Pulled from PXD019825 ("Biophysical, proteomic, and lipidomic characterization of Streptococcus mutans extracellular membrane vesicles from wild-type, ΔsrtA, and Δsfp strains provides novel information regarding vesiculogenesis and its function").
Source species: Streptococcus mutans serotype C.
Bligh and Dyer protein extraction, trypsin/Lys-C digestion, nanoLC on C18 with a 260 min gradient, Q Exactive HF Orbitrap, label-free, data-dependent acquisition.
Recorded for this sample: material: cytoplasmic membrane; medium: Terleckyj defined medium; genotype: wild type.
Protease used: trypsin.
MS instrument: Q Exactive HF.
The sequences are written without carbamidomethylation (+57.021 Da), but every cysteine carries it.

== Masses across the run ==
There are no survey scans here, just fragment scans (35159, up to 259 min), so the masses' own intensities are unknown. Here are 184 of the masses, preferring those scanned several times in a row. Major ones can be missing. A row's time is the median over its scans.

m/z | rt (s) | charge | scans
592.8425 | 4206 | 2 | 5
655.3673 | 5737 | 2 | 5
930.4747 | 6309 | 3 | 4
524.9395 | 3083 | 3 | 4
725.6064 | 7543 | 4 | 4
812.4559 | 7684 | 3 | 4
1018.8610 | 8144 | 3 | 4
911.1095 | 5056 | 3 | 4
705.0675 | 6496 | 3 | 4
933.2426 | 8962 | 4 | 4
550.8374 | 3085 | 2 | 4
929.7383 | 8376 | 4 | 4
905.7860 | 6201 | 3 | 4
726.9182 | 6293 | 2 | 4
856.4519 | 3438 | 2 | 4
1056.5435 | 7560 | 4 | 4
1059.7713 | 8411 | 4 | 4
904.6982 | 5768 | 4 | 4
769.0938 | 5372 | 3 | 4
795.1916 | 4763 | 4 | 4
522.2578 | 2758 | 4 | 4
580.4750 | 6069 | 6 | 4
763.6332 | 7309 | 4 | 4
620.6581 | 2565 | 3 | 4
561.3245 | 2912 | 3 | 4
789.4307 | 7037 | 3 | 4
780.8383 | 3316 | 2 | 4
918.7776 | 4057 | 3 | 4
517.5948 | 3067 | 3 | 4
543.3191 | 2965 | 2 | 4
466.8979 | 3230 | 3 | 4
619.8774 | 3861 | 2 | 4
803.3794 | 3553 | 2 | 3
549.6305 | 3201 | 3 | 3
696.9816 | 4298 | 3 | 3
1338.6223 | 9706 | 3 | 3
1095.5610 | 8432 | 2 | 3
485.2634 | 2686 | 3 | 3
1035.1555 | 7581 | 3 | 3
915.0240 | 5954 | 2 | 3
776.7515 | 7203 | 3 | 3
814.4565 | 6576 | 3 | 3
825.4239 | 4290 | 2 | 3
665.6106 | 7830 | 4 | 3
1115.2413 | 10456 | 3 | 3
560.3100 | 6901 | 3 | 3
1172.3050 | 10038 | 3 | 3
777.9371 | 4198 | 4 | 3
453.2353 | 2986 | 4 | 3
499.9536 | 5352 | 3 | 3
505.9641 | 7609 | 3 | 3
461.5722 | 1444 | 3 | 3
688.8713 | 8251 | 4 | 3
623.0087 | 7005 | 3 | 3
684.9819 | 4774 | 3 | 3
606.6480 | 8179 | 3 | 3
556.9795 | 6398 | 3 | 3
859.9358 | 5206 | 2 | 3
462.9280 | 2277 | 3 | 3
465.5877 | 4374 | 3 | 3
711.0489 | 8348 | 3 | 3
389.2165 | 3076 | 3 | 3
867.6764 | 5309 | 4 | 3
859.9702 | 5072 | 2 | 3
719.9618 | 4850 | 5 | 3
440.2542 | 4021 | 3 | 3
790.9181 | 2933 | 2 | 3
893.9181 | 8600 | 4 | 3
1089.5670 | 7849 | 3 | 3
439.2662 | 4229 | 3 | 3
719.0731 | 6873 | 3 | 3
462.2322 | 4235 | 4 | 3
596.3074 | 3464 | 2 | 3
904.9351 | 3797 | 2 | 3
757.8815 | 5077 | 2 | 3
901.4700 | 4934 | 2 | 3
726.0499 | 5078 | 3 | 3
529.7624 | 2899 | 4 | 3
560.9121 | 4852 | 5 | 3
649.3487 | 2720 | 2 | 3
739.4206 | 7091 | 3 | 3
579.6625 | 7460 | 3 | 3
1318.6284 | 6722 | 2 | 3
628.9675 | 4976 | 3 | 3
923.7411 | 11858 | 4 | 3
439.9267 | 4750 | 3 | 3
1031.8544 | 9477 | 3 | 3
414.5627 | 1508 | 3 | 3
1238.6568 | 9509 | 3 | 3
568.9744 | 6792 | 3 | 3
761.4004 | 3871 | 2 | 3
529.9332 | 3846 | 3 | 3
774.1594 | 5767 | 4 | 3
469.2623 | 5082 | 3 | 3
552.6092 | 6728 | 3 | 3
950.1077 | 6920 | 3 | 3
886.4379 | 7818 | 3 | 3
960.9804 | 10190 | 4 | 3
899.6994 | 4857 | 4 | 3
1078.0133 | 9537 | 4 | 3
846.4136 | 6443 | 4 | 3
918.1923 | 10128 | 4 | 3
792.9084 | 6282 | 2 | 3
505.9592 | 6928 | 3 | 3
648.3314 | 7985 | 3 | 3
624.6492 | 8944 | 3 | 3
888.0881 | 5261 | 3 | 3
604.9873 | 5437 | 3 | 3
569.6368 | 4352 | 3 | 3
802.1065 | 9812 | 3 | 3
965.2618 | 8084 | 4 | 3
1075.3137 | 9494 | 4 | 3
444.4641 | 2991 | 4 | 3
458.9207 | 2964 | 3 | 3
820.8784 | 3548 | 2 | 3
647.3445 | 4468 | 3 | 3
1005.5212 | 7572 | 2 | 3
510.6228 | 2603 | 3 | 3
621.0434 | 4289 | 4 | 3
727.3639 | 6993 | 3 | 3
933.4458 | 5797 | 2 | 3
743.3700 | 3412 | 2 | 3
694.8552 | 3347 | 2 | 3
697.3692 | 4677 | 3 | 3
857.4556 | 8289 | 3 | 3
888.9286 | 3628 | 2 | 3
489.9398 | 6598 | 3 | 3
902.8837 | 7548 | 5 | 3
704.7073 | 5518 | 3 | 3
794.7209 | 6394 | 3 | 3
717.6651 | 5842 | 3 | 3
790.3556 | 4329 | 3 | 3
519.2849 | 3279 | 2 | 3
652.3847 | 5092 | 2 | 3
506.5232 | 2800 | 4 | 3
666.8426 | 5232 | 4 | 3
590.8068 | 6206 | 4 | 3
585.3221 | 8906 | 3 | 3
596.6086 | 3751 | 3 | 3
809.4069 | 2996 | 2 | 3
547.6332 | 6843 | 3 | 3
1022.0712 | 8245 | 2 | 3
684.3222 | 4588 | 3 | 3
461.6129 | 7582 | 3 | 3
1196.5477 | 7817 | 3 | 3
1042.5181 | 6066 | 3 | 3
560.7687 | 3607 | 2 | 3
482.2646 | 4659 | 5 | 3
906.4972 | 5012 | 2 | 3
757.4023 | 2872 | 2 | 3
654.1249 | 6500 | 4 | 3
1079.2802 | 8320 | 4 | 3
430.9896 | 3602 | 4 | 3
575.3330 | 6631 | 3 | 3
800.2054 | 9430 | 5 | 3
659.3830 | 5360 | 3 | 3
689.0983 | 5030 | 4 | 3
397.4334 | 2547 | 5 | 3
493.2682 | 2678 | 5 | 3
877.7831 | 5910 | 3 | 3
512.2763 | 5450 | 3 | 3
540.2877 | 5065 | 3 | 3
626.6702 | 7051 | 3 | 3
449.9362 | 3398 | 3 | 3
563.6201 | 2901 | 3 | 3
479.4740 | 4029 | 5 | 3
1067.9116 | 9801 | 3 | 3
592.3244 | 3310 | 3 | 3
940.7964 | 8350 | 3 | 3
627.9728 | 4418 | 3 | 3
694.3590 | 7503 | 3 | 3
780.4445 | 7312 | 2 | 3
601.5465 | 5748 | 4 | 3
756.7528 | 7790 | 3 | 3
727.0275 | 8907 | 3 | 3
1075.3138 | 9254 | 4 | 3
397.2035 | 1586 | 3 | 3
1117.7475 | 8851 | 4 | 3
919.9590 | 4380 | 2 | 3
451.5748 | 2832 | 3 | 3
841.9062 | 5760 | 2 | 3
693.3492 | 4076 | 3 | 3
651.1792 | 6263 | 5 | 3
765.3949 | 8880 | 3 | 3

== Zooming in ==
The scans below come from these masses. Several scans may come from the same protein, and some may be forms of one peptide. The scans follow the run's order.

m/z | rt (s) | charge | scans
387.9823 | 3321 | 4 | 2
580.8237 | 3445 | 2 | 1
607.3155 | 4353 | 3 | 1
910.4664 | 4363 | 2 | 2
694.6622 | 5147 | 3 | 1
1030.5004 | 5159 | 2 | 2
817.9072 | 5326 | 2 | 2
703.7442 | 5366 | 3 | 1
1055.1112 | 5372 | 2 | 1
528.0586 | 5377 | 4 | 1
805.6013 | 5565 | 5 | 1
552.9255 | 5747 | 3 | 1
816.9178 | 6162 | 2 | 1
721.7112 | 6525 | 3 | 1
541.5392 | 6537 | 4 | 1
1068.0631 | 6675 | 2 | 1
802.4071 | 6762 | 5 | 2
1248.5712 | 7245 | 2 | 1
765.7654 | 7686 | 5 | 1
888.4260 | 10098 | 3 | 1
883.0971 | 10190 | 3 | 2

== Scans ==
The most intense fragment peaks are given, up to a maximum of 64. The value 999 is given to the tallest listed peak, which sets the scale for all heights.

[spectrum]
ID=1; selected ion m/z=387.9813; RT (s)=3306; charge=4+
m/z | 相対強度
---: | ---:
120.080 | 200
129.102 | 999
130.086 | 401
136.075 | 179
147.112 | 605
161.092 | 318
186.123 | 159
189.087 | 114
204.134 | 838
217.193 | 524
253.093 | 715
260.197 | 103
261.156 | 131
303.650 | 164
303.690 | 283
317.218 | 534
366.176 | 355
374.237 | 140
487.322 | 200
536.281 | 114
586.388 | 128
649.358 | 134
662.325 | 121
Best match: DHLLGLKENVIIGK
Posterior probability: 0.99
From: DNA-directed RNA polymerase subunit beta' (rpoC, Q8DS47)
Ion assignments:
m/z 129.10: y1-H2O+
m/z 204.13: y2+
m/z 253.09: b2+
m/z 147.11: y1+
m/z 317.22: y3+
m/z 130.09: y1-NH3+
m/z 366.18: b3+
m/z 186.12: y2-H2O+
m/z 649.36: b6+
m/z 536.28: b5+

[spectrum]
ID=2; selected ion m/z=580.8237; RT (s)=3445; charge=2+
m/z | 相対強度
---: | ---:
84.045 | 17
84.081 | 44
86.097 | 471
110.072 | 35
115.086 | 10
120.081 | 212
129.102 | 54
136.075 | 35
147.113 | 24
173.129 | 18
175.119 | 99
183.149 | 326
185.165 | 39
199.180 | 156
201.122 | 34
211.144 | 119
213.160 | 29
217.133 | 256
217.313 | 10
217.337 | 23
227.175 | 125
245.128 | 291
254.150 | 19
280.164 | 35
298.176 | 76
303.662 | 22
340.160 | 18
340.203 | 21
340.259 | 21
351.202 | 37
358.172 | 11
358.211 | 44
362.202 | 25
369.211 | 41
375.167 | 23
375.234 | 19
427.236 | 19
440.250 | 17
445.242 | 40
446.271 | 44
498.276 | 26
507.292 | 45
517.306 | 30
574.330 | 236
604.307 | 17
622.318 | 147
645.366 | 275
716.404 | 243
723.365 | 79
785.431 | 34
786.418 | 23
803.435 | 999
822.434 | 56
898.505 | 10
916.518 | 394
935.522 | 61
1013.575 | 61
Best match: unknown
Part of the spectrum fits: LIIVTPYNTK/2 at m/z 581.35, with y1+ 147.11, b2+ 227.18, b3+ 340.26, y3+ 362.20, y5+ 622.32, y6+ 723.37, y7+ 822.43, y8+ 935.52

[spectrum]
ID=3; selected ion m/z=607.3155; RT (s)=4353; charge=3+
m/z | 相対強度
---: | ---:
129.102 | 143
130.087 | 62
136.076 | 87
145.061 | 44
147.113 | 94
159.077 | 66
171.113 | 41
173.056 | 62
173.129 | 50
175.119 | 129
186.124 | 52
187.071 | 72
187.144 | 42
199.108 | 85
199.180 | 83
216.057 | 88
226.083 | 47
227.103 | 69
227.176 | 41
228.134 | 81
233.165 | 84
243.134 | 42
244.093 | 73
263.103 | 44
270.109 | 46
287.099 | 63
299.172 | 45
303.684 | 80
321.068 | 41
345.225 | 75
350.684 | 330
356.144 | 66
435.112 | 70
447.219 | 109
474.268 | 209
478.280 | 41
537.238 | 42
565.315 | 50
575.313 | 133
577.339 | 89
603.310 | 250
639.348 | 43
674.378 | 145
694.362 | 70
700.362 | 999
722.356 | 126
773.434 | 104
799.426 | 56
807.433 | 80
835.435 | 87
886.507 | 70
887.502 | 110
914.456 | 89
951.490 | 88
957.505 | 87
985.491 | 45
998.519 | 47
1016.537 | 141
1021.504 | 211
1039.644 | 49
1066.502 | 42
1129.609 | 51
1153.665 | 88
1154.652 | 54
Best match: GKIM(+15.99)FEIADVPEEVAR
Posterior probability: 0.99
From: Large ribosomal subunit protein uL16 (rplP, Q8DS20)
Ion assignments:
m/z 700.36: y6+
m/z 350.68: y6++
m/z 603.31: y5+
m/z 1021.50: b9+
m/z 474.27: y4+
m/z 175.12: y1+
m/z 722.36: b6+
m/z 914.46: y8+
m/z 957.51: b9-CH4SO+
m/z 835.44: b7+
m/z 199.11: int. PE-CO
m/z 345.23: y3+
m/z 187.07: int. AD
m/z 694.36: a6+
m/z 227.10: int. PE
m/z 159.08: int. AD-CO
m/z 356.14: int. PEE
m/z 799.43: y7+
m/z 186.12: b2+
m/z 985.49: y9+
m/z 537.24: int. IM(+15.99)FE
m/z 243.13: int. EI
m/z 171.11: int. VA

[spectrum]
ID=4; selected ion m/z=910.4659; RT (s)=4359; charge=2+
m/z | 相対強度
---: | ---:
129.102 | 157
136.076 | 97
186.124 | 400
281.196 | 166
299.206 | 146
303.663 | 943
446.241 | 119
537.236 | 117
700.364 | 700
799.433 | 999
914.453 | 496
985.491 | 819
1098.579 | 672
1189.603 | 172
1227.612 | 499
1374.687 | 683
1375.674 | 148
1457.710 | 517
Same neutral mass as scan 3, in a different charge state and at about the same time. Shared peaks include that scan's b2+, y6+, y7+, y8+ and y9+.
Best match: GKIM(+15.99)FEIADVPEEVAR
Posterior probability: 0.99
From: Large ribosomal subunit protein uL16 (rplP, Q8DS20)
Ion assignments:
m/z 799.43: y7+
m/z 985.49: y9+
m/z 700.36: y6+
m/z 1374.69: y12+
m/z 1098.58: y10+
m/z 1457.71: b13-H2O+
m/z 1227.61: y11+
m/z 914.45: y8+
m/z 186.12: b2+
m/z 281.20: b3-H2O+
m/z 299.21: b3+
m/z 446.24: b4+
m/z 537.24: int. IM(+15.99)FE

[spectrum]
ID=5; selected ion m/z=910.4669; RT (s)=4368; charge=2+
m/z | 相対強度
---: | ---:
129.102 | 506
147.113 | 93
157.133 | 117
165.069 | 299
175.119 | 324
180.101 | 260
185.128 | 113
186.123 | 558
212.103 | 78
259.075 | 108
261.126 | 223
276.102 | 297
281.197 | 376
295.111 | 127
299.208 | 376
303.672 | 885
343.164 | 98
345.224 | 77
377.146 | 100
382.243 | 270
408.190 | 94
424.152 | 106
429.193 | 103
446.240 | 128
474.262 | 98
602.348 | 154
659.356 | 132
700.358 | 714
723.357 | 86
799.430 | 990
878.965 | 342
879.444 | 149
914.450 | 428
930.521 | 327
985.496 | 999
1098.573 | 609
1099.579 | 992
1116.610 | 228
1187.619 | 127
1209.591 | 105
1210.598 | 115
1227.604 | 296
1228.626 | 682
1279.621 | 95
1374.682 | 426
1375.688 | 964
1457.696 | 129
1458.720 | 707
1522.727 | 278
The same precursor as scan 4 and at about the same time. The peaks in common include that scan's b4+, y6+, y7+, y8+, y9+, y10+, y11+ and y12+.
Best match: GKIM(+15.99)FEIADVPEEVAR
Posterior probability: 0.99
From: Large ribosomal subunit protein uL16 (rplP, Q8DS20)
Ion assignments:
m/z 985.50: y9+
m/z 799.43: y7+
m/z 700.36: y6+
m/z 1098.57: y10+
m/z 186.12: b2+
m/z 914.45: y8+
m/z 1374.68: y12+
m/z 281.20: b3-H2O+
m/z 299.21: b3+
m/z 175.12: y1+
m/z 1227.60: y11+
m/z 382.24: b4-CH4SO+
m/z 261.13: int. IM(+15.99)
m/z 1457.70: b13-H2O+
m/z 446.24: b4+
m/z 295.11: int. M(+15.99)F
m/z 157.13: int. IA-CO
m/z 1210.60: y11-NH3+
m/z 185.13: int. IA
m/z 424.15: int. M(+15.99)FE
m/z 1209.59: y11-H2O+
m/z 429.19: int. EIAD
m/z 474.26: y4+
m/z 408.19: int. IM(+15.99)F
m/z 345.22: y3+

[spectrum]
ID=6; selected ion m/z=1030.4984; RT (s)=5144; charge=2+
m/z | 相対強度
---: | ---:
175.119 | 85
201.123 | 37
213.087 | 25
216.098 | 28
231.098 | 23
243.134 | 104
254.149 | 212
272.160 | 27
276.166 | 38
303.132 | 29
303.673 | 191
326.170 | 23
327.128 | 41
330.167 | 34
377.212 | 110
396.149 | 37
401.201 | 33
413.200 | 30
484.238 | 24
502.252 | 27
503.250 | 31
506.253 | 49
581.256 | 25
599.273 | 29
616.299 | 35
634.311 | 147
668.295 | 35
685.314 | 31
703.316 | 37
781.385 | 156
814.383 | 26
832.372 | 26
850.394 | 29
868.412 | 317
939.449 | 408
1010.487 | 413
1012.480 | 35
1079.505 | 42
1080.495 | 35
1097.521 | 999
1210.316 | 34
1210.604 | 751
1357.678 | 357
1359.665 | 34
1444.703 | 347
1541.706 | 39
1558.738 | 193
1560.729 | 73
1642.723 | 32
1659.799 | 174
Best match: ASLETNSFLSAASFQETTR
Posterior probability: 0.99
From: DNA-directed RNA polymerase subunit beta' (rpoC, Q8DS47)
Ion assignments:
m/z 1097.52: y10+
m/z 1210.60: y11+
m/z 1010.49: y9+
m/z 939.45: y8+
m/z 1357.68: y12+
m/z 1444.70: y13+
m/z 868.41: y7+
m/z 254.15: b3-H2O+
m/z 1558.74: y14+
m/z 1659.80: y15+
m/z 781.39: y6+
m/z 634.31: y5+
m/z 377.21: y3+
m/z 243.13: int. LE
m/z 175.12: y1+
m/z 506.25: y4+
m/z 1079.51: y10-H2O+
m/z 1541.71: y14-NH3+
m/z 276.17: y2+
m/z 201.12: int. SL
m/z 703.32: b7+
m/z 1080.50: y10-NH3+
m/z 616.30: b6+
m/z 330.17: int. SLE
m/z 401.20: b4+
m/z 685.31: b7-H2O+
m/z 850.39: b8+
m/z 599.27: b6-NH3+
m/z 303.13: int. TNS
m/z 216.10: int. TN
m/z 502.25: b5+
m/z 272.16: b3+
m/z 832.37: b8-H2O+
m/z 213.09: int. ET-H2O
m/z 484.24: b5-H2O+
m/z 231.10: int. ET

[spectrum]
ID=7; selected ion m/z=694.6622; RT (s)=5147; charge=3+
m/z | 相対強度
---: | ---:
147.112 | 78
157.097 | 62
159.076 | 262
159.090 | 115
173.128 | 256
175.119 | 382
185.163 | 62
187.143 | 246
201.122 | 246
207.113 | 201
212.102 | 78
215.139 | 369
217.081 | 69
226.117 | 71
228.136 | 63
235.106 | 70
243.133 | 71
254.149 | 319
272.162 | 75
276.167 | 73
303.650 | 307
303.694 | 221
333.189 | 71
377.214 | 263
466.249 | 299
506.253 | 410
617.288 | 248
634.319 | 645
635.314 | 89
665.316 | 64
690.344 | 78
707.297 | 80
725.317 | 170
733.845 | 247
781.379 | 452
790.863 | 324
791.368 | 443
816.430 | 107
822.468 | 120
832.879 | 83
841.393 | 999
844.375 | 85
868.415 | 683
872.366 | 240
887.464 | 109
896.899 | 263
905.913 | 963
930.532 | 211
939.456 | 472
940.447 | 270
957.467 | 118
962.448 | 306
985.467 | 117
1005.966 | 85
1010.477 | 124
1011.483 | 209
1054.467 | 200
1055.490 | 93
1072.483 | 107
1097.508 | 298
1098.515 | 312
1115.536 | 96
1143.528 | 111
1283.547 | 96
Best match: unknown

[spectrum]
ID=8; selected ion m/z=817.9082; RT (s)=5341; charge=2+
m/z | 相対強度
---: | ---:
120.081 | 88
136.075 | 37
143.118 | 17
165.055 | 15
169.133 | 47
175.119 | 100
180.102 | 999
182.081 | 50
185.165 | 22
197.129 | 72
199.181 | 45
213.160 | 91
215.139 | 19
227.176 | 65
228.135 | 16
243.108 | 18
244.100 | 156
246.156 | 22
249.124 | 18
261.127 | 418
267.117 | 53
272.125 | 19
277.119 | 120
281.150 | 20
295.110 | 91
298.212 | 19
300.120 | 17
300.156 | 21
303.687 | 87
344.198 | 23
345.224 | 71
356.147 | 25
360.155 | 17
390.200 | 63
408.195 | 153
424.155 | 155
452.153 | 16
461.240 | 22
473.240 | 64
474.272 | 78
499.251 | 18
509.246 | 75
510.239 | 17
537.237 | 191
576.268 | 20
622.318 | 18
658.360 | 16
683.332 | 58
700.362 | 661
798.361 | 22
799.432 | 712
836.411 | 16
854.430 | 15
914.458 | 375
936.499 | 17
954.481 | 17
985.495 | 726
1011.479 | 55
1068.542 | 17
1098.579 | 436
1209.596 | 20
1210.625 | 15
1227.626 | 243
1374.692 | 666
Compared with scan 4, this peptide measures about 185.12 Da lighter. Recurring here: scan 4's y6+, y7+, y8+, y9+, y10+, y11+ and y12+. Shifted by that mass: scan 4's b4+ to 261.13 (b2+ here).
Best match: IM(+15.99)FEIADVPEEVAR
Posterior probability: 0.99
From: Large ribosomal subunit protein uL16 (rplP, Q8DS20)
Ion assignments:
m/z 985.50: y9+
m/z 799.43: y7+
m/z 1374.69: y12+
m/z 700.36: y6+
m/z 1098.58: y10+
m/z 261.13: b2+
m/z 914.46: y8+
m/z 1227.63: y11+
m/z 537.24: b4+
m/z 424.16: int. M(+15.99)FE
m/z 408.20: b3+
m/z 277.12: int. FE
m/z 175.12: y1+
m/z 295.11: int. M(+15.99)F
m/z 120.08: F immonium
m/z 474.27: y4+
m/z 509.25: a4+
m/z 197.13: b2-CH4SO+
m/z 345.22: y3+
m/z 473.24: b4-CH4SO+
m/z 390.20: int. FEI
m/z 683.33: y6-NH3+
m/z 267.12: int. M(+15.99)F-CO
m/z 356.15: int. PEE
m/z 344.20: b3-CH4SO+
m/z 246.16: y2+
m/z 461.24: int. FEIA
m/z 300.16: int. IAD
m/z 249.12: int. FE-CO

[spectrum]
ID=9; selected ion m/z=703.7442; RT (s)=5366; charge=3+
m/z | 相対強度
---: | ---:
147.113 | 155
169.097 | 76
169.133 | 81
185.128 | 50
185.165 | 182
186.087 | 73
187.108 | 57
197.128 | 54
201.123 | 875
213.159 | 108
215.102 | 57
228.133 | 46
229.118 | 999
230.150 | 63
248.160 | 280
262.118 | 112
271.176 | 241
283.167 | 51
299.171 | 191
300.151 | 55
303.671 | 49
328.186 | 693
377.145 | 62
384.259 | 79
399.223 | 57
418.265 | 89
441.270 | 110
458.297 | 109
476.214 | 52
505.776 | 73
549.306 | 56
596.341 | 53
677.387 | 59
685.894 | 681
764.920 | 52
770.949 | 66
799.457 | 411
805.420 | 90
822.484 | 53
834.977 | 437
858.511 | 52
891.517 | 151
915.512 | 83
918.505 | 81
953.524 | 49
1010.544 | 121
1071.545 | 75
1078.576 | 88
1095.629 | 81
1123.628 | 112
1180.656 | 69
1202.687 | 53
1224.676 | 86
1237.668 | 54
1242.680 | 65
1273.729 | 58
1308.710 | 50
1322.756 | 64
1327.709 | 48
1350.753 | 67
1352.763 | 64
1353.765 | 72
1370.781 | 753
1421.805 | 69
Best match: DIVIAGGIPATSRPVLMGITK
Posterior probability: 0.99
From: DNA-directed RNA polymerase subunit beta' (rpoC, Q8DS47)
Ion assignments:
m/z 229.12: b2+
m/z 201.12: a2+
m/z 1370.78: y13+
m/z 328.19: b3+
m/z 685.89: y13++
m/z 834.98: y17++
m/z 799.46: y16++
m/z 248.16: y2+
m/z 299.17: int. IAGG
m/z 185.17: int. IV-CO
m/z 147.11: y1+
m/z 891.52: y18++
m/z 441.27: b4+
m/z 213.16: int. IV
m/z 418.27: y4+
m/z 169.13: int. PV-CO
m/z 169.10: int. PA
m/z 186.09: int. AGG
m/z 1353.77: y13-NH3+
m/z 770.95: y15++
m/z 1352.76: y13-H2O+
m/z 230.15: y2-H2O+
m/z 677.39: y13-NH3++
m/z 1273.73: y12+
m/z 549.31: y5+
m/z 197.13: int. PV
m/z 1202.69: y11+
m/z 858.51: y8+
m/z 185.13: int. IA
m/z 228.13: int. GGI

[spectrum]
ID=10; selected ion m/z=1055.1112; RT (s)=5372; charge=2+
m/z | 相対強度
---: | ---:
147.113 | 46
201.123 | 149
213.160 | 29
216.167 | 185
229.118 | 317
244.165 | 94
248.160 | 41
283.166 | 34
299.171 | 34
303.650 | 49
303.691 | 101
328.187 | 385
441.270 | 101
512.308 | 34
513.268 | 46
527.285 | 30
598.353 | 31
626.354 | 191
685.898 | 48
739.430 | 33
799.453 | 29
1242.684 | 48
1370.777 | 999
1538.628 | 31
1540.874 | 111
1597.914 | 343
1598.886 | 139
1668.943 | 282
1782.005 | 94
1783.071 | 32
The same neutral mass as scan 9, in a different charge state and at about the same time. The peaks in common include that scan's b2+, b3+, b4+, y1+, y2+, y13+, y13++ and y16++.
Best match: DIVIAGGIPATSRPVLMGITK
Posterior probability: 0.90
From: DNA-directed RNA polymerase subunit beta' (rpoC, Q8DS47)
Ion assignments:
m/z 1370.78: y13+
m/z 328.19: b3+
m/z 1597.91: y16+
m/z 229.12: b2+
m/z 1668.94: y17+
m/z 626.35: b7+
m/z 201.12: a2+
m/z 1540.87: y15+
m/z 441.27: b4+
m/z 1782.01: y18+
m/z 685.90: y13++
m/z 147.11: y1+
m/z 248.16: y2+
m/z 512.31: b5+
m/z 299.17: int. IAGG
m/z 739.43: b8+
m/z 598.35: a7+
m/z 213.16: int. IV
m/z 799.45: y16++

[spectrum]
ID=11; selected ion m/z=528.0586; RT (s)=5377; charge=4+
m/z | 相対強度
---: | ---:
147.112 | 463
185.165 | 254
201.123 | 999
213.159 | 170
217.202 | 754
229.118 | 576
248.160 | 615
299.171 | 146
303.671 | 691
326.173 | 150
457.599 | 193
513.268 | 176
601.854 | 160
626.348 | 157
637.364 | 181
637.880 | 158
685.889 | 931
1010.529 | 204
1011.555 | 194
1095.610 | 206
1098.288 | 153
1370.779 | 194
Same neutral mass as scan 10, at another charge and at about the same time. Recurring here: that scan's b2+, b7+, y1+, y2+, y13+ and y13++.
Best match: DIVIAGGIPATSRPVLMGITK
Posterior probability: 0.90
From: DNA-directed RNA polymerase subunit beta' (rpoC, Q8DS47)
Ion assignments:
m/z 201.12: a2+
m/z 685.89: y13++
m/z 248.16: y2+
m/z 229.12: b2+
m/z 147.11: y1+
m/z 185.17: int. IV-CO
m/z 1095.61: b12+
m/z 1370.78: y13+
m/z 457.60: y13+++
m/z 637.36: y12++
m/z 213.16: int. IV
m/z 601.85: y11++
m/z 626.35: b7+
m/z 299.17: int. IAGG

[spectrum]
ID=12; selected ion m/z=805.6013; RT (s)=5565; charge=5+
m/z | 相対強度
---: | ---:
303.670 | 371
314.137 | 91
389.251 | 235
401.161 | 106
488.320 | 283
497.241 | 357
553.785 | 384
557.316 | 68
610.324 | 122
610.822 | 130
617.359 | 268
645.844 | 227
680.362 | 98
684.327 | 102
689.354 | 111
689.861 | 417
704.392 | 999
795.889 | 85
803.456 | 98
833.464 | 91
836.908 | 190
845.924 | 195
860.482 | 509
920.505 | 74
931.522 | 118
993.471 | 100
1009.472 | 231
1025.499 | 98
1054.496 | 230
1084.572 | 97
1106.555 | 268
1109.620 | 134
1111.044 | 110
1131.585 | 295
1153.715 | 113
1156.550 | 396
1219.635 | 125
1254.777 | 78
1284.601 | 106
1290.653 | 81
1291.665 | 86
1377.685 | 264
Best match: SVRHPETGEIIASPDTLITEDM(+15.99)AHYIAEAGVSEVTIR
Posterior probability: 0.90
From: DNA-directed RNA polymerase subunit beta' (rpoC, Q8DS47)
Ion assignments:
m/z 704.39: y6+
m/z 860.48: y8+
m/z 553.79: b10++
m/z 497.24: b9++
m/z 1131.59: y11+
m/z 488.32: y4+
m/z 1106.56: b10+
m/z 617.36: y5+
m/z 1377.69: b13+
m/z 389.25: y3+
m/z 1054.50: y19++
m/z 645.84: b12++
m/z 845.92: b16++
m/z 836.91: b16-H2O++
m/z 610.82: b11++ isotope
m/z 1219.64: b11+
m/z 610.32: b11++
m/z 931.52: y9+
m/z 689.35: b13++
m/z 1111.04: y20++
m/z 993.47: b9+
m/z 680.36: b13-H2O++
m/z 803.46: y7+

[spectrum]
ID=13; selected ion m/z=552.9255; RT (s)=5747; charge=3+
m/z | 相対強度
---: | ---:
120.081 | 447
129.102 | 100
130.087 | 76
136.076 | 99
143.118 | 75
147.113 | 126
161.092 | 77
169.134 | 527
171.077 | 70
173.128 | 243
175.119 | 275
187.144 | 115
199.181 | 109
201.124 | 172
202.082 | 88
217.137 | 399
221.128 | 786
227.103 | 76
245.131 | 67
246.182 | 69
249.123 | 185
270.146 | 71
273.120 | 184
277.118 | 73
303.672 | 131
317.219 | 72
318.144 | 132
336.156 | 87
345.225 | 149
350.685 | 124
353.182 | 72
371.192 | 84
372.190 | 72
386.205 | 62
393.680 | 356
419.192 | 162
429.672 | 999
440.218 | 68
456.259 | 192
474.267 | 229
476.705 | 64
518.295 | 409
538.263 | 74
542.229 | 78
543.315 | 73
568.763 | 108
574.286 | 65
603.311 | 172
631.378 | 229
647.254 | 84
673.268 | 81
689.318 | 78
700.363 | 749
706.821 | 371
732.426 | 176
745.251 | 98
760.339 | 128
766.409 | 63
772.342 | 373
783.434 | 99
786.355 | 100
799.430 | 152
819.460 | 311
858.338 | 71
Compared with scan 8, the neutral mass is about 21.95 Da heavier. Recurring here: scan 8's y1+, y3+, y4+, y6+ and y7+.
Best match: IMFEIADVPEEVAR and a calcium ion in place of two protons (+37.947 Da), position not fixed by the fragments
Posterior probability: 0.90
From: Large ribosomal subunit protein uL16 (rplP, Q8DS20)
Ion assignments:
m/z 700.36: y6+
m/z 120.08: F immonium
m/z 217.14: a2+
m/z 772.34: y13++
m/z 706.82: y12++
m/z 175.12: y1+
m/z 474.27: y4+
m/z 456.26: y4-H2O+
m/z 603.31: y5+
m/z 799.43: y7+
m/z 345.23: y3+
m/z 350.69: y6++
m/z 568.76: y10++
m/z 858.34: b7+
m/z 245.13: b2+
m/z 476.71: y8++

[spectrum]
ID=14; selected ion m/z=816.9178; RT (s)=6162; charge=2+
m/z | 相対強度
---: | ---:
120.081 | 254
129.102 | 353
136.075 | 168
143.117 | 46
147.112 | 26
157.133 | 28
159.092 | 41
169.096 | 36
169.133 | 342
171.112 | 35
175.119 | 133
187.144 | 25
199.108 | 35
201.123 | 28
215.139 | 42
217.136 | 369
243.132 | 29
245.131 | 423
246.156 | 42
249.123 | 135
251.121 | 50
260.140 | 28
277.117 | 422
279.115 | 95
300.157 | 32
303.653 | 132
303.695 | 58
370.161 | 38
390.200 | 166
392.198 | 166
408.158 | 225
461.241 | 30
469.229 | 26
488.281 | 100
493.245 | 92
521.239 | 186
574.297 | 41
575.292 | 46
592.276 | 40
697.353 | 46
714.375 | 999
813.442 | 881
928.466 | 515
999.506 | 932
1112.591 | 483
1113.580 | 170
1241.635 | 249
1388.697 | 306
Best match: IMFEIADVPEE(+14.02)VAR
Posterior probability: 0.85
From: Large ribosomal subunit protein uL16 (rplP, Q8DS20)
Ion assignments:
m/z 714.38: y6+
m/z 999.51: y9+
m/z 813.44: y7+
m/z 928.47: y8+
m/z 1112.59: y10+
m/z 245.13: b2+
m/z 277.12: int. FE
m/z 217.14: a2+
m/z 1388.70: y12+
m/z 120.08: F immonium
m/z 1241.64: y11+
m/z 408.16: int. MFE
m/z 521.24: b4+
m/z 392.20: b3+
m/z 390.20: int. FEI
m/z 249.12: int. FE-CO
m/z 175.12: y1+
m/z 488.28: y4+
m/z 279.12: int. MF
m/z 493.25: a4+
m/z 251.12: int. MF-CO
m/z 697.35: y6-NH3+
m/z 143.12: int. VA-CO
m/z 246.16: y2+
m/z 215.14: int. EI-CO
m/z 370.16: int. PEE(+14.02)
m/z 171.11: int. VA
m/z 461.24: int. FEIA
m/z 243.13: int. EI
m/z 469.23: int. VPEE(+14.02)

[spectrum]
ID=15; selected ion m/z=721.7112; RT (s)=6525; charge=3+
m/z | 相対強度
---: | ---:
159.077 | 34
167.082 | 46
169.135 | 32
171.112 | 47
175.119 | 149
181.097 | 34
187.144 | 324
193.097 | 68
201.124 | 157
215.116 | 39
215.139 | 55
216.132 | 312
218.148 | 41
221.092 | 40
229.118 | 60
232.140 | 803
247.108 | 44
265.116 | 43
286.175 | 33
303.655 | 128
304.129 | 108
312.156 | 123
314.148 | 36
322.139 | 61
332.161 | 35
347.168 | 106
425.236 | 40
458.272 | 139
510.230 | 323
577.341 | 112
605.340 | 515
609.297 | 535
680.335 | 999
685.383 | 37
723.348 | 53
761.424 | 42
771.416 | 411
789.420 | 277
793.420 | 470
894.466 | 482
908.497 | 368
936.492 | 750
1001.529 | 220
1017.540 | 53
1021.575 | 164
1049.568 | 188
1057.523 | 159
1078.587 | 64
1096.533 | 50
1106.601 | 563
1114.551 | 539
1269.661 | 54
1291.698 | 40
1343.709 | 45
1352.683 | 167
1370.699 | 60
Best match: RSTIFPSFIGYTIAVYDGR
Posterior probability: 0.99
From: Small ribosomal subunit protein uS19 (rpsS, A0AAX1K100)
Ion assignments:
m/z 680.34: y6+
m/z 232.14: y2+
m/z 936.49: b8+
m/z 1106.60: b10+
m/z 1114.55: y10+
m/z 609.30: y5+
m/z 605.34: b5+
m/z 894.47: y8+
m/z 793.42: y7+
m/z 771.42: b7-H2O+
m/z 908.50: a8+
m/z 187.14: int. TI-CO
m/z 510.23: y4+
m/z 789.42: b7+
m/z 1049.57: b9+
m/z 1021.58: a9+
m/z 1057.52: y9+
m/z 175.12: y1+
m/z 458.27: b4+
m/z 577.34: a5+
m/z 304.13: int. GYT-H2O
m/z 347.17: y3+
m/z 193.10: int. GY-CO
m/z 322.14: int. GYT
m/z 1370.70: b12+
m/z 215.14: int. TI
m/z 1269.66: b11+
m/z 1096.53: y10-H2O+
m/z 171.11: int. IG
m/z 247.11: y4-NH3++
m/z 265.12: int. YT
m/z 761.42: a7+
m/z 221.09: int. GY
m/z 215.12: y2-NH3+
m/z 332.16: y6-NH3++
m/z 286.18: int. TIA

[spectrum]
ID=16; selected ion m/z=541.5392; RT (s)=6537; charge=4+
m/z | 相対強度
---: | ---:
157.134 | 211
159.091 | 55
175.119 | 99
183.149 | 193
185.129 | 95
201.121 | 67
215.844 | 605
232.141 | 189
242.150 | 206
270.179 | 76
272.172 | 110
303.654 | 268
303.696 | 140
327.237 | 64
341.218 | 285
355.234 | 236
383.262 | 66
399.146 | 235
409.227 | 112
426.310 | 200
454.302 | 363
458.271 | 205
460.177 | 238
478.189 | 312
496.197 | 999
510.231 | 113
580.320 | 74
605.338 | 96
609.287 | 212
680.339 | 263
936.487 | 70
Same neutral mass as scan 15, at another charge and at about the same time. Shared peaks include scan 15's b4+, b5+, b8+, y1+, y2+, y4+, y5+ and y6+.
Best match: RSTIFPSFIGYTIAVYDGR
Posterior probability: 0.90
From: Small ribosomal subunit protein uS19 (rpsS, A0AAX1K100)
Ion assignments:
m/z 680.34: y6+
m/z 609.29: y5+
m/z 458.27: b4+
m/z 232.14: y2+
m/z 510.23: y4+
m/z 175.12: y1+
m/z 605.34: b5+
m/z 936.49: b8+

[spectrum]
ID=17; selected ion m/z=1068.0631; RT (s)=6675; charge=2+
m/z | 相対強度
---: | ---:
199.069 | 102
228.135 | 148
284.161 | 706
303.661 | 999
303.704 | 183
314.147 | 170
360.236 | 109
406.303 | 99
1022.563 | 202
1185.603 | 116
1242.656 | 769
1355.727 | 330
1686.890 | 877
Best match: STIFPSFIGYTIAVYDGRK
Posterior probability: 0.90
From: Small ribosomal subunit protein uS19 (rpsS, A0AAX1K100)
Ion assignments:
m/z 1686.89: y15+
m/z 1242.66: y11+
m/z 284.16: b3-H2O+
m/z 1355.73: y12+
m/z 1022.56: y9+
m/z 1185.60: y10+
m/z 360.24: y3+

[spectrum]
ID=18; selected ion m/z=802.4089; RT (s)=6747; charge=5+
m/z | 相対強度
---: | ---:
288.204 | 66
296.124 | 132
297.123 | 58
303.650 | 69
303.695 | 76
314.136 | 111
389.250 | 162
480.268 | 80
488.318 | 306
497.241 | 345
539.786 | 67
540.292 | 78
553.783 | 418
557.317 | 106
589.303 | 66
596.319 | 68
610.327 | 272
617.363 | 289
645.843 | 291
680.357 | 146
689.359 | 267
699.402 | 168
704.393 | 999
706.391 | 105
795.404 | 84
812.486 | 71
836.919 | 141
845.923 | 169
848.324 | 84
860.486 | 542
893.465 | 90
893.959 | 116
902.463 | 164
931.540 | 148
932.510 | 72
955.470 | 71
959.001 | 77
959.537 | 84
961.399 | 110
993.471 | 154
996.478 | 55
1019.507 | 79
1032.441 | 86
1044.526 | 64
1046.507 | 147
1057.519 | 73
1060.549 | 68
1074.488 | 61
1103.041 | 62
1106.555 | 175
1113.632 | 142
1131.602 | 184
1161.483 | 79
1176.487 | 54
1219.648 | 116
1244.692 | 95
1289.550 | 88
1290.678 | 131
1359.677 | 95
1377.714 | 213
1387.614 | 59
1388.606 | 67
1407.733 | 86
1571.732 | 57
Compared with scan 12, this peptide measures about 15.96 Da lighter. The peaks in common include scan 12's b13++, b16++, y3+, y4+, y5+, y6+, y8+ and y11+. Shifted by that mass, divided by the ion's charge: scan 12's y19++ to 1046.51, y20++ to 1103.04.
Best match: SVRHPETGEIIASPDTLITEDMAHYIAEAGVSEVTIR
Posterior probability: 0.99
From: DNA-directed RNA polymerase subunit beta' (rpoC, Q8DS47)
Ion assignments:
m/z 704.39: y6+
m/z 860.49: y8+
m/z 553.78: b10++
m/z 497.24: b9++
m/z 488.32: y4+
m/z 645.84: b12++
m/z 617.36: y5+
m/z 610.33: b11++
m/z 689.36: b13++
m/z 1377.71: b13+
m/z 1131.60: y11+
m/z 1106.56: b10+
m/z 845.92: b16++
m/z 902.46: b17++
m/z 389.25: y3+
m/z 993.47: b9+
m/z 1046.51: y19++
m/z 680.36: b13-H2O++
m/z 836.92: b16-H2O++
m/z 296.12: int. PDT-H2O
m/z 1290.68: b12+
m/z 893.96: b17-NH3++
m/z 1219.65: b11+
m/z 314.14: int. PDT
m/z 1359.68: y25++
m/z 1244.69: y12+
m/z 893.47: b17-H2O++
m/z 1407.73: y13+
m/z 795.40: b15++
m/z 480.27: b4+
m/z 959.00: b18++
m/z 1060.55: y10+
m/z 288.20: y2+
m/z 1103.04: y20++

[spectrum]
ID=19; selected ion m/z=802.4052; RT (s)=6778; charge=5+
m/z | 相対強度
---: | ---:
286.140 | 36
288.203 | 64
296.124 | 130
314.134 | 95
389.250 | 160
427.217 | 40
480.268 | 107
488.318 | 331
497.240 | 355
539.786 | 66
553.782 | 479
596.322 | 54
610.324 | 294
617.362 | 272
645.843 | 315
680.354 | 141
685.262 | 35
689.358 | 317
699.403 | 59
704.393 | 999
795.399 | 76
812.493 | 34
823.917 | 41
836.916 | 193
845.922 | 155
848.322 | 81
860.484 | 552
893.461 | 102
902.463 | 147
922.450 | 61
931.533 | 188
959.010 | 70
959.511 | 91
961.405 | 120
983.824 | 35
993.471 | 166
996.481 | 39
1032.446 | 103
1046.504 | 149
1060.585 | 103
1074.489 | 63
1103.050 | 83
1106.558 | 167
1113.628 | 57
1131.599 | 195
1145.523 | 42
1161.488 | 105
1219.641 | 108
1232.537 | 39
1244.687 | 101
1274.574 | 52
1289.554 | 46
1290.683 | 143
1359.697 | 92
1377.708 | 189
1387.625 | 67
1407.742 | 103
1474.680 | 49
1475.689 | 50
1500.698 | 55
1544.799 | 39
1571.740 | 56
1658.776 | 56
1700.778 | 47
Same precursor as scan 18. Shared peaks include that scan's y5+, y6+, y8+, y11+, y12+, y13+, y19++ and y20++.
Best match: SVRHPETGEIIASPDTLITEDMAHYIAEAGVSEVTIR
Posterior probability: 0.99
From: DNA-directed RNA polymerase subunit beta' (rpoC, Q8DS47)
Ion assignments:
m/z 704.39: y6+
m/z 860.48: y8+
m/z 553.78: b10++
m/z 497.24: b9++
m/z 488.32: y4+
m/z 689.36: b13++
m/z 645.84: b12++
m/z 610.32: b11++
m/z 617.36: y5+
m/z 1131.60: y11+
m/z 836.92: b16-H2O++
m/z 1377.71: b13+
m/z 1106.56: b10+
m/z 993.47: b9+
m/z 389.25: y3+
m/z 845.92: b16++
m/z 1046.50: y19++
m/z 902.46: b17++
m/z 1290.68: b12+
m/z 680.35: b13-H2O++
m/z 296.12: int. PDT-H2O
m/z 1219.64: b11+
m/z 480.27: b4+
m/z 1407.74: y13+
m/z 893.46: b17-H2O++
m/z 1244.69: y12+
m/z 314.13: int. PDT
m/z 1359.70: b13-H2O+
m/z 959.51: b18++ isotope
m/z 1103.05: y20++
m/z 795.40: b15++
m/z 959.01: b18++
m/z 288.20: y2+
m/z 922.45: y17-H2O++
m/z 427.22: int. PDTL
m/z 1544.80: y14+

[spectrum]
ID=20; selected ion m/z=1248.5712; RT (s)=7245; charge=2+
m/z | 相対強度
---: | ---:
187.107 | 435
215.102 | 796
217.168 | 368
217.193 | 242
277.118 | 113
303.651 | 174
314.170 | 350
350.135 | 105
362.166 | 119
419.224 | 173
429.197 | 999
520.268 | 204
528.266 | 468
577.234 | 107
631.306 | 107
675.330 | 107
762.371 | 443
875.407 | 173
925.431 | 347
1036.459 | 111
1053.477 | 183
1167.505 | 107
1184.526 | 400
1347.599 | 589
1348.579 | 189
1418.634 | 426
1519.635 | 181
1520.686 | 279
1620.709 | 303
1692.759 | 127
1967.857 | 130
Best match: no confident match

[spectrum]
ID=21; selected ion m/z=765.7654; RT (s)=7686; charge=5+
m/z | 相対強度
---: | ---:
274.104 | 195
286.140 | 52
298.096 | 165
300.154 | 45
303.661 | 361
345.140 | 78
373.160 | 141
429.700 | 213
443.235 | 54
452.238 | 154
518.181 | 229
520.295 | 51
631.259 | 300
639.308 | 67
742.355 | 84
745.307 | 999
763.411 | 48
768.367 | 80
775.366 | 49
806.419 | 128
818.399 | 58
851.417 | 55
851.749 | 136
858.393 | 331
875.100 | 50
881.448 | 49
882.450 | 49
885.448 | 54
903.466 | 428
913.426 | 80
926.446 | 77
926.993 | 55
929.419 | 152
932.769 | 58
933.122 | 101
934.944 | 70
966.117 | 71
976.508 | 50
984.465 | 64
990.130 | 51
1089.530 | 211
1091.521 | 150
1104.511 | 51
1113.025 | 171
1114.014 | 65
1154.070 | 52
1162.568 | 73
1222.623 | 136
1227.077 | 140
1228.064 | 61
Best match: HCYGINLATGDAVEVGEAVGTIAAQSIGEPGTQLTMR + a potassium ion in place of a proton (+37.956 Da) (site open)
Posterior probability: 0.40
From: DNA-directed RNA polymerase subunit beta' (rpoC, Q8DS47), if the peptide is right
Ion assignments:
m/z 745.31: b6+
m/z 903.47: y8+
m/z 858.39: b7+
m/z 631.26: b5+
m/z 518.18: b4+
m/z 429.70: b7++
m/z 274.10: int. TGD
m/z 1113.03: y22++
m/z 298.10: b2+
m/z 452.24: y8++
m/z 929.42: b8+
m/z 373.16: b6++
m/z 1227.08: y24++
m/z 806.42: y7+
m/z 345.14: int. ATGD
m/z 926.45: y18-NH3++
m/z 1162.57: y23++
m/z 934.94: y18++
m/z 984.47: y19++
m/z 885.45: y8-H2O+
m/z 443.24: y8-H2O++
m/z 1154.07: y23-NH3++
m/z 286.14: int. DAV
m/z 1104.51: y22-NH3++
m/z 520.30: y4+
m/z 300.15: int. AVE

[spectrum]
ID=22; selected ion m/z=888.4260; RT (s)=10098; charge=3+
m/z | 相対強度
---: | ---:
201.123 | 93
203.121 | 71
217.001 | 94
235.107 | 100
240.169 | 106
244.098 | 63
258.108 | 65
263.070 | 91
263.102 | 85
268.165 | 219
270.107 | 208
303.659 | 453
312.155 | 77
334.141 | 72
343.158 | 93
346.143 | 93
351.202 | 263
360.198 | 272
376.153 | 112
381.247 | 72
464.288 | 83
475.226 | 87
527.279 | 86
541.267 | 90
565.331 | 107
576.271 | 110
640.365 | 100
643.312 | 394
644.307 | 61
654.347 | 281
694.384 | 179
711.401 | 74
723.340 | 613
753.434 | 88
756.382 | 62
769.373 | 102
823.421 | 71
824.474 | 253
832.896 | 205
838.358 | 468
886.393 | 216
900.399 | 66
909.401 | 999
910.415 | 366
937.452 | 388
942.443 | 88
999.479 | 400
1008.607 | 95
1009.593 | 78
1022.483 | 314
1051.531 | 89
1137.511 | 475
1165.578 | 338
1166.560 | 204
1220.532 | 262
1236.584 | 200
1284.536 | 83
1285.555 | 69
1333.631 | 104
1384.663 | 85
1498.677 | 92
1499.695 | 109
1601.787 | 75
Best match: VMDPGDTGLLPGILM(+15.99)DIADFTDANR
Posterior probability: 0.99
From: DNA-directed RNA polymerase subunit beta' (rpoC, Q8DS47)
Ion assignments:
m/z 909.40: y8+
m/z 723.34: y6+
m/z 1137.51: y10+
m/z 838.36: y7+
m/z 999.48: b10+
m/z 643.31: int. PGILM(+15.99)D
m/z 1022.48: y9+
m/z 360.20: y3+
m/z 268.17: int. LPG
m/z 886.39: b9+
m/z 270.11: int. DPG
m/z 832.90: y15++
m/z 376.15: int. LM(+15.99)D
m/z 576.27: y5+
m/z 1333.63: y12-CH4SO+
m/z 346.14: b3+
m/z 475.23: y4+
m/z 1284.54: y11+
m/z 381.25: int. GLLP
m/z 203.12: a2+
Another precursor seems to contribute: VGLQELIALAGVDFADINEETIGFK/3 at m/z 888.14, with y3+ 351.20, b5+ 527.28, y5+ 565.33, b6+ 640.37, y7+ 823.42, y8+ 937.45, b10+ 1008.61

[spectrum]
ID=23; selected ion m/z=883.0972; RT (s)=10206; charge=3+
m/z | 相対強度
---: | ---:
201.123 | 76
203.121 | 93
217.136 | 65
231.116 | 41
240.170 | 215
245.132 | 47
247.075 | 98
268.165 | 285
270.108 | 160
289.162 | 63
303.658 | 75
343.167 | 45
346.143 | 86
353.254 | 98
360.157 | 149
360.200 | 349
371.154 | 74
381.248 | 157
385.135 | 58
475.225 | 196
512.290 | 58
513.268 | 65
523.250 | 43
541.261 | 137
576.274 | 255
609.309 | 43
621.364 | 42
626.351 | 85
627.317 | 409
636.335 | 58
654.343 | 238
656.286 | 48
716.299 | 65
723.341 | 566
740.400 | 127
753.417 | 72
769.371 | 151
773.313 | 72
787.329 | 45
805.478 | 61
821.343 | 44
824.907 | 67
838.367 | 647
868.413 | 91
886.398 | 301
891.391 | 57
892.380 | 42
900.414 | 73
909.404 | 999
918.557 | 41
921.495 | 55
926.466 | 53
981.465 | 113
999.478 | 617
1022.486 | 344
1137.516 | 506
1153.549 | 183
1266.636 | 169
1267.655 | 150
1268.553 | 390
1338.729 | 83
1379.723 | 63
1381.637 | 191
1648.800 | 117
Against scan 22, the neutral mass is about 15.99 Da lighter. Recurring here: scan 22's y3+, y4+, y5+, y6+, y7+, y8+, y9+ and y10+. Shifted by that mass, divided by the ion's charge: scan 22's y11+ to 1268.55, y15++ to 824.91.
Best match: VMDPGDTGLLPGILMDIADFTDANR
Posterior probability: 0.99
From: DNA-directed RNA polymerase subunit beta' (rpoC, Q8DS47)
Ion assignments:
m/z 909.40: y8+
m/z 838.37: y7+
m/z 999.48: b10+
m/z 723.34: y6+
m/z 1137.52: y10+
m/z 627.32: int. PGILMD
m/z 1268.55: y11+
m/z 360.20: y3+
m/z 1022.49: y9+
m/z 886.40: b9+
m/z 268.17: int. LPG
m/z 576.27: y5+
m/z 475.23: y4+
m/z 1381.64: y12+
m/z 1153.55: b12+
m/z 1266.64: b13+
m/z 270.11: int. DPG
m/z 381.25: int. GLLP
m/z 360.16: int. LMD
m/z 541.26: int. PGDTGL
m/z 1648.80: y15+
m/z 981.47: b10-H2O+
m/z 247.08: int. MD
m/z 203.12: a2+
m/z 346.14: b3+
m/z 371.15: int. PGDT
m/z 773.31: b8+
m/z 824.91: y15++
m/z 217.14: int. LM-CO
m/z 716.30: b7+
m/z 289.16: y2+
m/z 1379.72: b14+
m/z 512.29: int. PGILM
m/z 385.14: int. DPGD
m/z 891.39: y8-H2O+
m/z 245.13: int. LM
m/z 343.17: y3-NH3+
m/z 821.34: y7-NH3+
m/z 892.38: y8-NH3+
m/z 231.12: b2+

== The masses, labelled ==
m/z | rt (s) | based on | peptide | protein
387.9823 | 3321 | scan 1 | DHLLGLKENVIIGK | rpoC
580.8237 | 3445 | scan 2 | unlabelled | -
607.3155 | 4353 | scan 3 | GKIM(+15.99)FEIADVPEEVAR | rplP
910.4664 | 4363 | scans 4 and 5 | GKIM(+15.99)FEIADVPEEVAR | rplP
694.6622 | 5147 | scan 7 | unlabelled | -
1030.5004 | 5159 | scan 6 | ASLETNSFLSAASFQETTR | rpoC
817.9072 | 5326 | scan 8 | IM(+15.99)FEIADVPEEVAR | rplP
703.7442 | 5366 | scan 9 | DIVIAGGIPATSRPVLMGITK | rpoC
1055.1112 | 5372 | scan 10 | DIVIAGGIPATSRPVLMGITK | rpoC
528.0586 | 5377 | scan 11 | DIVIAGGIPATSRPVLMGITK | rpoC
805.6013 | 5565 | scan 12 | SVRHPETGEIIASPDTLITEDM(+15.99)AHYIAEAGVSEVTIR | rpoC
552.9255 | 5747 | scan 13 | IMFEIADVPEEVAR and a calcium ion in place of two protons (+37.947 Da), position not fixed by the fragments | rplP
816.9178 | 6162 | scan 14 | IMFEIADVPEE(+14.02)VAR | rplP
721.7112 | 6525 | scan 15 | RSTIFPSFIGYTIAVYDGR | rpsS
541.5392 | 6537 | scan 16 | RSTIFPSFIGYTIAVYDGR | rpsS
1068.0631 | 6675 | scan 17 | STIFPSFIGYTIAVYDGRK | rpsS
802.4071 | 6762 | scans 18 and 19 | SVRHPETGEIIASPDTLITEDMAHYIAEAGVSEVTIR | rpoC
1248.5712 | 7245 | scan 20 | unlabelled | -
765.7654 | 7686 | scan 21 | HCYGINLATGDAVEVGEAVGTIAAQSIGEPGTQLTMR and a potassium ion in place of a proton (+37.956 Da), position not fixed by the fragments (only a guess) | rpoC, if the peptide is right
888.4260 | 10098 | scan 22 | VMDPGDTGLLPGILM(+15.99)DIADFTDANR | rpoC
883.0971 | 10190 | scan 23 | VMDPGDTGLLPGILMDIADFTDANR | rpoC

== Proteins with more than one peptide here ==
- Scans 1, 6, 9, 10, 11, 12, 18, 19, 22 and 23: 5 peptides of DNA-directed RNA polymerase subunit beta' (rpoC, Q8DS47). These scans cover residues 852-888, 1083-1147 and 1159-1172 of its 1209 residues. Scan 21 may belong here too.
- Scans 3, 4, 5, 8, 13 and 14: 2 peptides of Large ribosomal subunit protein uL16 (rplP, Q8DS20). These scans cover residues 100-115 of its 137 residues.
- Scans 15, 16 and 17: 2 peptides of Small ribosomal subunit protein uS19 (rpsS, A0AAX1K100). These scans cover residues 37-56 of its 92 residues.